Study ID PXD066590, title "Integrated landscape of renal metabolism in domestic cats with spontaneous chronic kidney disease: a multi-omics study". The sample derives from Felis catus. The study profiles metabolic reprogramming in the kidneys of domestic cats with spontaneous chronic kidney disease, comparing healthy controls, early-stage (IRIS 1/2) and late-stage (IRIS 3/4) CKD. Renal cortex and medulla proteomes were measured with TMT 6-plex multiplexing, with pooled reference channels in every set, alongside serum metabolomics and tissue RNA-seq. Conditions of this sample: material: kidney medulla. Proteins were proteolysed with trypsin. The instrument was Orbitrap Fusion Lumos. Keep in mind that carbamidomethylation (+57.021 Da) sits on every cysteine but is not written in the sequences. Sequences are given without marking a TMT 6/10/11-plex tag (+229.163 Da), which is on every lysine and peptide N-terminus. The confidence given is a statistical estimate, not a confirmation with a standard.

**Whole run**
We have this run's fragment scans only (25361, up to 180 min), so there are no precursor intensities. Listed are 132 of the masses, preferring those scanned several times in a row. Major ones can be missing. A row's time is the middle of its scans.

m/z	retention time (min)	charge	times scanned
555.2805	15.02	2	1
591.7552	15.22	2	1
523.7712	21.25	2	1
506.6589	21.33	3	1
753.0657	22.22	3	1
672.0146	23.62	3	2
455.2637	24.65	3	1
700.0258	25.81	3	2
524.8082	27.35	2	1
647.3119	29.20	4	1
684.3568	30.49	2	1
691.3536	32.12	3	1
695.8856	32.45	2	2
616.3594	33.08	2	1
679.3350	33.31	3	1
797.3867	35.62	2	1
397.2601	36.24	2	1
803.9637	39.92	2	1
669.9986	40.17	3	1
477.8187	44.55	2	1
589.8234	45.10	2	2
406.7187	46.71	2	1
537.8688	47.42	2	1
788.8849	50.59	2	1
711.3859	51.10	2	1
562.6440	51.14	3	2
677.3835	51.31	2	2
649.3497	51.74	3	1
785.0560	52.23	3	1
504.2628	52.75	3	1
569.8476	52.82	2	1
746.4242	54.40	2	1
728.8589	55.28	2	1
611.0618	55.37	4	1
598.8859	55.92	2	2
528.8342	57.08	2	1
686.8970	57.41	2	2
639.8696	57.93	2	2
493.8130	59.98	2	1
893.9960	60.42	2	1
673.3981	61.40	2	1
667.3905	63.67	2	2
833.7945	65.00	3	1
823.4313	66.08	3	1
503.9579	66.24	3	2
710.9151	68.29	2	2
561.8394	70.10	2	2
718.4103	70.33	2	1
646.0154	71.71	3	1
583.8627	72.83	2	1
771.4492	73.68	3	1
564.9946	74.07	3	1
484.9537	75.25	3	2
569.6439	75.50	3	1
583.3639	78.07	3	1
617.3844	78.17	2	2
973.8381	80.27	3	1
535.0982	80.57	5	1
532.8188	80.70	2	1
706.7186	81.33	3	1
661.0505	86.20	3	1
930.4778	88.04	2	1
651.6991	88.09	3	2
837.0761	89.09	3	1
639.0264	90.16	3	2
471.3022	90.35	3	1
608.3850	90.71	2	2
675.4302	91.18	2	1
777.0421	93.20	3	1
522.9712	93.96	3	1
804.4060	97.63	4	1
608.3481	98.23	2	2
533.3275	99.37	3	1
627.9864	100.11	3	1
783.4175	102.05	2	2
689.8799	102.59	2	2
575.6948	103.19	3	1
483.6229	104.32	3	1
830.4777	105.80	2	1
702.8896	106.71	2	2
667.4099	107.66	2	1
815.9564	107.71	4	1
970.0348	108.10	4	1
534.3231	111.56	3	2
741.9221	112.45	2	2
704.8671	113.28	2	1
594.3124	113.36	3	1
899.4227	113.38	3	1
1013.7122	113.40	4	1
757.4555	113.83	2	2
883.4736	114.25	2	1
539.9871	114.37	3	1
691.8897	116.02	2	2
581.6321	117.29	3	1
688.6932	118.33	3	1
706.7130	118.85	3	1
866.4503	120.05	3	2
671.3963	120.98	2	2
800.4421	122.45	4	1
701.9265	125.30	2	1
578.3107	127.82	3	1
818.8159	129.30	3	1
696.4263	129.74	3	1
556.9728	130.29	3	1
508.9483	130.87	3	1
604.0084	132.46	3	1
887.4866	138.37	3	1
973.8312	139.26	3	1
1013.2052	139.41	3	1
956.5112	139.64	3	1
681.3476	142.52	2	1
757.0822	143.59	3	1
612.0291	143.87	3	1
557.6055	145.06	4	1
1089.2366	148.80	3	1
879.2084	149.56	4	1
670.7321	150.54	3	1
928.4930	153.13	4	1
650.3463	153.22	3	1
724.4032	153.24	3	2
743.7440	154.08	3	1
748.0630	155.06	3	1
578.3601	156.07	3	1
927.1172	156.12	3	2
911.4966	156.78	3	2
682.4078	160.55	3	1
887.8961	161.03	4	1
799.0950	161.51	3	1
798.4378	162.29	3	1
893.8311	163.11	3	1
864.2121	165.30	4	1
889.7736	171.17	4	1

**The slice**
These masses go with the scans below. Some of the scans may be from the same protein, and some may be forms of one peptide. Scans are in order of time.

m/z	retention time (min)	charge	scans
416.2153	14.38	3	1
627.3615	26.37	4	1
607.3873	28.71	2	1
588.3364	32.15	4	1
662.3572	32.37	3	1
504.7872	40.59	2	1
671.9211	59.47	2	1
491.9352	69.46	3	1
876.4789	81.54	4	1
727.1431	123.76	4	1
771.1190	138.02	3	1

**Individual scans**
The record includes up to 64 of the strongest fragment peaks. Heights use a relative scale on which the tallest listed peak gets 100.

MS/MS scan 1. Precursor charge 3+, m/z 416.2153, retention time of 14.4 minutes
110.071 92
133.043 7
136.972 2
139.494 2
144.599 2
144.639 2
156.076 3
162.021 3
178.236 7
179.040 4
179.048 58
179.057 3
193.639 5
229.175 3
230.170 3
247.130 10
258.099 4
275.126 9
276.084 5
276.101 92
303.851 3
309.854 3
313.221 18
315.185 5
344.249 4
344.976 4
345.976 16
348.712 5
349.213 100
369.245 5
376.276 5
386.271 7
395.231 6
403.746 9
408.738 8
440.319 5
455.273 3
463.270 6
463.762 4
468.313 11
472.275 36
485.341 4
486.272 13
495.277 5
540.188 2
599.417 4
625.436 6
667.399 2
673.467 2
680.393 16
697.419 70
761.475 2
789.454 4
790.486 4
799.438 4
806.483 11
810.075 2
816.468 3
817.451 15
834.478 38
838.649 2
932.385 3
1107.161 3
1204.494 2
Fragment matches:
179.048: y1
276.101: y2
386.271: b1
193.639: b1^2
485.341: b2
697.419: b4
349.213: b4^2
834.478: b5
486.272: b6^2
468.313: b2-17
680.393: b4-17
816.468: b5-18
817.451: b5-17
408.738: b5-18^2
806.483: a5
247.130: int HH-28
275.126: int HH
110.071: imm(H)
133.043: imm(C(cam))
230.170: cleaved tag
Top candidate: RVPDHHPC, 99%
From: T-complex protein 1 subunit beta (CCT2, A0ABI7WXP9)

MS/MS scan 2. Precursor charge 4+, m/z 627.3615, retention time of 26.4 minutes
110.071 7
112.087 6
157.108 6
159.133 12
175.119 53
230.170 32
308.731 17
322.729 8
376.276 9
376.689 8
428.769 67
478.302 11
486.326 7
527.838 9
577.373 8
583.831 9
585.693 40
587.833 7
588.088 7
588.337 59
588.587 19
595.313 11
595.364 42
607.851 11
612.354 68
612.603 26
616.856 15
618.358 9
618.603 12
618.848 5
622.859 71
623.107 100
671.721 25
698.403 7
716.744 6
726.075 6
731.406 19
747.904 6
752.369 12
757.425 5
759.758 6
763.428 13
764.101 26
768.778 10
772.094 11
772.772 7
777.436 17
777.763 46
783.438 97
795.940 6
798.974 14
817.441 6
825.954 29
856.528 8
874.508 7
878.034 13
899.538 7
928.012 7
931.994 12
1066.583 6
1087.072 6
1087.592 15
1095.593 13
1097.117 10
Fragment matches:
175.119: y1
752.369: y5
376.689: y5^2
825.954: y11^2
931.994: y13^2
322.729: b2^2
856.528: b4
428.769: b4^2
478.302: b5^2
527.838: b6^2
577.373: b7^2
878.034: b10^2
585.693: b10^3
671.721: b12^3
726.075: b13^3
157.108: y1-18
817.441: y11-17^2
622.859: prec-18^4
623.107: prec-17^4
112.087: imm(R-17)
230.170: cleaved tag
Top candidate: GKPDVVVKEDEEYRR, 99%
From: Acetyl-CoA acetyltransferase, mitochondrial (ACAT1, A0ABI7XE45)

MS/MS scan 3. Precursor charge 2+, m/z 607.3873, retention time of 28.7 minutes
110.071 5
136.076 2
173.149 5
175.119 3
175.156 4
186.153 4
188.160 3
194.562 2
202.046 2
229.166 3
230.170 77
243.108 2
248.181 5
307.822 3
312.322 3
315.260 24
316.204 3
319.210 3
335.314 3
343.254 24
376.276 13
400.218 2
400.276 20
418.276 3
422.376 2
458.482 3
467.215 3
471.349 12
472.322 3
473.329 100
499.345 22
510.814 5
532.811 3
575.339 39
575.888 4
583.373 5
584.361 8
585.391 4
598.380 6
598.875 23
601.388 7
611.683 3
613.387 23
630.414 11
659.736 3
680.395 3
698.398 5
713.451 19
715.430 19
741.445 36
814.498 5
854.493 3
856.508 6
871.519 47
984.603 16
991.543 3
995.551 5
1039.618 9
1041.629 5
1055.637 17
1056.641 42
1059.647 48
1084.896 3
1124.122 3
Fragment matches:
376.276: y1
473.329: y2
601.388: y3
715.430: y4
814.498: y5
871.519: y6
343.254: b1
400.276: b2
499.345: b3
613.387: b4
741.445: b5
583.373: y3-18
584.361: y3-17
698.398: y4-17
854.493: y6-17
315.260: a1
471.349: a3
585.391: a4
713.451: a5
598.380: prec-18^2
598.875: prec-17^2
243.108: int NQ
230.170: cleaved tag
Top candidate: IGVNQPK, 99%
From: T-complex protein 1 subunit beta (CCT2, A0ABI7WXP9)

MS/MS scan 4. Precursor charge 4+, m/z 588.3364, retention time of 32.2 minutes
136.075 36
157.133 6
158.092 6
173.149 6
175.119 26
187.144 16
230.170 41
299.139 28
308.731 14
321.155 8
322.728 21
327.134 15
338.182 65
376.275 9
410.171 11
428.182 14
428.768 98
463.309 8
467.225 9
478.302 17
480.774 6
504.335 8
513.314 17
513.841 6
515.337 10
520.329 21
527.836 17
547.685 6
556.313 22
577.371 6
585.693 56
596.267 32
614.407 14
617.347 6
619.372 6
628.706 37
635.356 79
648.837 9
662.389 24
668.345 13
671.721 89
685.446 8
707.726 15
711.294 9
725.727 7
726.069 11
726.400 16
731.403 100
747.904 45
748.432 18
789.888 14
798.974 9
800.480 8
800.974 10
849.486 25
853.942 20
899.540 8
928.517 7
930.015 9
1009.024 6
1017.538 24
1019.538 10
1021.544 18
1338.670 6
Compared with scan 2, the neutral mass is about 156.10 Da lighter. The peaks in common include scan 2's b4^2, b5^2, b6^2, b7^2, b10^3, b12^3, b13^3 and y1. Shifted by that mass, divided by the ion's charge: that scan's y5 to 596.267 (y4 here), y11^2 to 747.904 (y10^2 here), y13^2 to 853.942 (y12^2 here).
Fragment matches:
175.119: y1
338.182: y2
467.225: y3
596.267: y4
711.294: y5
648.837: y8^2
747.904: y10^2
853.942: y12^2
322.728: b2^2
428.768: b4^2
478.302: b5^2
527.836: b6^2
577.371: b7^2
504.335: b8^3
585.693: b10^3
628.706: b11^3
671.721: b12^3
726.069: b13^3
158.092: y1-17
321.155: y2-17
685.446: int VVKE
136.075: imm(Y)
230.170: cleaved tag
726.400: b13^3 13C
Top candidate: GKPDVVVKEDEEYR, 99%
From: Acetyl-CoA acetyltransferase, mitochondrial (ACAT1, A0ABI7XE45)

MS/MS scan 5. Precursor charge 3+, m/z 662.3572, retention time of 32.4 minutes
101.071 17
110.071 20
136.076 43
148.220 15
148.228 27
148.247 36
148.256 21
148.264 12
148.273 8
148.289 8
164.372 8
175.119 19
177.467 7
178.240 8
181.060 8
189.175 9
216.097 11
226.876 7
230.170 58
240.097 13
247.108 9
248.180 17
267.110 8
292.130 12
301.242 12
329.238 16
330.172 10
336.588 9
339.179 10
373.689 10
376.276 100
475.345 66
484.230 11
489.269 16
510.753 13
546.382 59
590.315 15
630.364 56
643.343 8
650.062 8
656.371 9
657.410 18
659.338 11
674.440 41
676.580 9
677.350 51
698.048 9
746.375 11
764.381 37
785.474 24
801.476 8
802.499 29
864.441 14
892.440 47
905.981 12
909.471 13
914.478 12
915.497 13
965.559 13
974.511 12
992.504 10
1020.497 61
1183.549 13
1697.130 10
Fragment matches:
376.276: y1
475.345: y2
546.382: y3
674.440: y4
802.499: y5
965.559: y6
329.238: b1
489.269: b2
590.315: b3
677.350: b4
764.381: b5
892.440: b6
1020.497: b7
657.410: y4-17
785.474: y5-17
659.338: b4-18
746.375: b5-18
301.242: a1
864.441: a6
992.504: a7
216.097: int SQ
292.130: int QY
101.071: imm(Q)
136.076: imm(Y)
230.170: cleaved tag
Top candidate: VCTSSQQYQQAVK, 99%
From: Periplakin (PPL, A0ABI7WEE3)

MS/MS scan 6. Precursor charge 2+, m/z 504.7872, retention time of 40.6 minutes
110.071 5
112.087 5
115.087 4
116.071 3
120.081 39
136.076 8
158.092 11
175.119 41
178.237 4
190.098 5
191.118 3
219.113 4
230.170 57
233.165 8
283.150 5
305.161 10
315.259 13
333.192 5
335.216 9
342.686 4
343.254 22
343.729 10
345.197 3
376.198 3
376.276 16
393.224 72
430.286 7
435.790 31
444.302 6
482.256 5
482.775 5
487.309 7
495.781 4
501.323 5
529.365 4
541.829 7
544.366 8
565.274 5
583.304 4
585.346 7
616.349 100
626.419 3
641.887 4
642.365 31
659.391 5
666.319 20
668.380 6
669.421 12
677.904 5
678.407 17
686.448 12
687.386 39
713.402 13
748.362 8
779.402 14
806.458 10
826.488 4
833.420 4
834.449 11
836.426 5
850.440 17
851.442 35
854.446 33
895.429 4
Fragment matches: none
Top candidate: unidentified

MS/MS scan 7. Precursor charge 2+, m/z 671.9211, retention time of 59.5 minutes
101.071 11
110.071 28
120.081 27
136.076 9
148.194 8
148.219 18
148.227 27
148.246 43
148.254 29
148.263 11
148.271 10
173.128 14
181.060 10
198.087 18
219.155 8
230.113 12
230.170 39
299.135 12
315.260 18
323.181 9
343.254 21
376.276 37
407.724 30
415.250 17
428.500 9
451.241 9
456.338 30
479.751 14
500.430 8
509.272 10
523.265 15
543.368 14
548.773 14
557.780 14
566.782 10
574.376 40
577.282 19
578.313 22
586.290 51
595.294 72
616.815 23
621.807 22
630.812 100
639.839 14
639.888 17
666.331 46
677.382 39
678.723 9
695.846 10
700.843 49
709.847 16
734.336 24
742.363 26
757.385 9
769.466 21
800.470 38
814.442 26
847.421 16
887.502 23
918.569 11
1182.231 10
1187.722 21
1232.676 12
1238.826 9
Fragment matches:
376.276: y1
574.376: y3
800.470: y5
887.502: y6
343.254: b1
456.338: b2
543.368: b3
769.466: b5
315.260: a1
230.170: cleaved tag
Top candidate: LLSPEPTK, 98%
From: Eukaryotic translation initiation factor 2 alpha kinase 2 (EIF2AK2, A0ABI7XKG6)

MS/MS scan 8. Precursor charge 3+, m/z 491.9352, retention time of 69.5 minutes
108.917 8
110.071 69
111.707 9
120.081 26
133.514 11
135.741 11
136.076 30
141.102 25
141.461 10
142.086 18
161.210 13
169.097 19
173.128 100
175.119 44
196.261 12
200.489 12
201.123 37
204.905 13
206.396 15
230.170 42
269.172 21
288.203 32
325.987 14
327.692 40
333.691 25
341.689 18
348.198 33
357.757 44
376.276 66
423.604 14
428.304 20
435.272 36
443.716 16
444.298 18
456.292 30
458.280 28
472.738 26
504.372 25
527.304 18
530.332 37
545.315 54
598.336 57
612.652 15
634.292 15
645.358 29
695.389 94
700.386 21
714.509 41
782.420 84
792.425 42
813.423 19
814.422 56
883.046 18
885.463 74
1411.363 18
Fragment matches:
175.119: y1
288.203: y2
530.332: y4
645.358: y5
792.425: y6
458.280: b2
545.315: b3
341.689: b4^2
472.738: b6^2
527.304: b3-18
110.071: imm(H)
120.081: imm(F)
230.170: cleaved tag
Top candidate: VESHFDLELR, 99%
From: MPN domain-containing protein (PRPF8, A0ABI8AJX8)

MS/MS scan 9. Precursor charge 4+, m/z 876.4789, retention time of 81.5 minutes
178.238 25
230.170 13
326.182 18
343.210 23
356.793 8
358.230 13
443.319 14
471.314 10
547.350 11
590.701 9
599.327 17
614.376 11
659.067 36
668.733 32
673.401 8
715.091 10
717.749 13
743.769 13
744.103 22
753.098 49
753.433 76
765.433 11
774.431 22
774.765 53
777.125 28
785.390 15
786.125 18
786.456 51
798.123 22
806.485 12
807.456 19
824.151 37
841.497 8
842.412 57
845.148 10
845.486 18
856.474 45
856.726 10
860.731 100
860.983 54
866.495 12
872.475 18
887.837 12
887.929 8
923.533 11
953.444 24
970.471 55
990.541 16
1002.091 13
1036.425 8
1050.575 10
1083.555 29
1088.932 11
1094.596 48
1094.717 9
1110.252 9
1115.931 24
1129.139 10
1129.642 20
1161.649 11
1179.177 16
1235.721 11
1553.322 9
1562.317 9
Fragment matches:
343.210: y3
599.327: y6
785.390: y8
842.412: y9
970.471: y10
1083.555: y11
358.230: b2
471.314: b3
547.350: b9^3
1002.091: b12^2
774.431: b15^3
807.456: b16^3
845.148: b17^3
887.837: b18^3
326.182: y3-17
953.444: y10-17
443.319: a3
230.170: cleaved tag
774.765: b15^3 13C
845.486: b17^3 13C
Top candidate: AGIPKEEVKEAYM[+15.9949]GNVLQGGEGQAPAR, 90%
From: Acetyl-CoA acetyltransferase, mitochondrial (ACAT1, A0ABI7XE45)

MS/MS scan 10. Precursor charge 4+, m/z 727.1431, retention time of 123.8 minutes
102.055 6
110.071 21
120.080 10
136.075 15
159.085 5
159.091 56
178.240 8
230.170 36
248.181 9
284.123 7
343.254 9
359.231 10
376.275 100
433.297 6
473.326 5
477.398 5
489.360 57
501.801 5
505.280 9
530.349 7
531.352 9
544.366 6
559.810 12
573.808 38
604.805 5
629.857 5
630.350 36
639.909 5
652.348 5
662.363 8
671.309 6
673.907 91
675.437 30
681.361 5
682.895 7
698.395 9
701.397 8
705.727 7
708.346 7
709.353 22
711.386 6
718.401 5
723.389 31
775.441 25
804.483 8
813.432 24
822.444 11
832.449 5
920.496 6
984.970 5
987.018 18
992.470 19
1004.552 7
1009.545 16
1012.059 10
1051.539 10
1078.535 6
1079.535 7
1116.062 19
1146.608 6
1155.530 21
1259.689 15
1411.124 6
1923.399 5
Fragment matches:
376.275: y1
489.360: y2
675.437: y3
804.483: y4
775.441: b5
1009.545: b7
505.280: b7^2
1146.608: b8
573.808: b8^2
1259.689: b9
630.350: b9^2
723.389: b10^2
822.444: b12^2
987.018: b15^2
1051.539: b16^2
1116.062: b17^2
813.432: b12-18^2
920.496: b14-18^2
102.055: imm(E)
110.071: imm(H)
159.091: imm(W)
230.170: cleaved tag
Top candidate: TTITEPHHIWPTLTDEEWIK, 99%
From: MPN domain-containing protein (PRPF8, A0ABI8AJX8)

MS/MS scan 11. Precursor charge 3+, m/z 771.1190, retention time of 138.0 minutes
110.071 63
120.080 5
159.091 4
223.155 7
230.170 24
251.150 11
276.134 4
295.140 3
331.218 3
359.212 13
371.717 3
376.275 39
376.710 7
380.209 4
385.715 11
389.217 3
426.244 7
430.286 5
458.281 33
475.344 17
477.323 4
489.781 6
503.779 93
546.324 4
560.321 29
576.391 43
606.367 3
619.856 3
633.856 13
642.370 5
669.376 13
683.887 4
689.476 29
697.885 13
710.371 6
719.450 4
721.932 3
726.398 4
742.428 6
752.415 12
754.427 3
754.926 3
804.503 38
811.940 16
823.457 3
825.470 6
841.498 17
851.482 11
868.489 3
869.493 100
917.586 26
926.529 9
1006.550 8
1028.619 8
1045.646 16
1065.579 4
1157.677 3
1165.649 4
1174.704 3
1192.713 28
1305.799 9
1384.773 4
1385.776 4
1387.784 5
Fragment matches:
376.275: y1
475.344: y2
576.391: y3
689.476: y4
804.503: y5
917.586: y6
1045.646: y7
1192.713: y8
1305.799: y9
721.932: y10^2
359.212: b1
458.281: b2
669.376: b4
869.493: b6
1006.550: b7
503.779: b7^2
560.321: b8^2
633.856: b9^2
697.885: b10^2
754.427: b11^2
811.940: b12^2
868.489: b13^2
1028.619: y7-17
1174.704: y8-18
752.415: b5-18
851.482: b6-18
331.218: a1
430.286: a2
841.498: a6
223.155: int HL-28
251.150: int HL
276.134: int FQ
389.217: int LFQ
110.071: imm(H)
120.080: imm(F)
230.170: cleaved tag
754.926: b11^2 13C
Top candidate: EVPNTVHLFQLDITVK, 99%
From: NADH dehydrogenase [ubiquinone] 1 alpha subcomplex subunit 6 (NDUFA6, A0ABI7ZHZ0)

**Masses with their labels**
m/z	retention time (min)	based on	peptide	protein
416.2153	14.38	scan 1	RVPDHHPC	CCT2
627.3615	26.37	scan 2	GKPDVVVKEDEEYRR	ACAT1
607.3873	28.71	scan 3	IGVNQPK	CCT2
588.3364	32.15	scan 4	GKPDVVVKEDEEYR	ACAT1
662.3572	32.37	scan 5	VCTSSQQYQQAVK	PPL
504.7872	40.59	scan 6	unlabelled	-
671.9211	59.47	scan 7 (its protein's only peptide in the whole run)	LLSPEPTK	EIF2AK2 (rests on one peptide)
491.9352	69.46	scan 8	VESHFDLELR	PRPF8
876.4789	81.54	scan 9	AGIPKEEVKEAYM[+15.9949]GNVLQGGEGQAPAR	ACAT1
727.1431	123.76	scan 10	TTITEPHHIWPTLTDEEWIK	PRPF8
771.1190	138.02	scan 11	EVPNTVHLFQLDITVK	NDUFA6

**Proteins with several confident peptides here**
- Scans 1 and 3: 2 peptides of T-complex protein 1 subunit beta (CCT2, A0ABI7WXP9). These scans cover residues 224-230 and 528-535 of its 535 residues.
- Scans 2, 4 and 9: 3 peptides of Acetyl-CoA acetyltransferase, mitochondrial (ACAT1, A0ABI7XE45). These scans cover residues 79-105 and 244-258 of its 427 residues.
- Scans 8 and 10: 2 peptides of MPN domain-containing protein (PRPF8, A0ABI8AJX8). These scans cover residues 712-721 and 1994-2013 of its 2370 residues.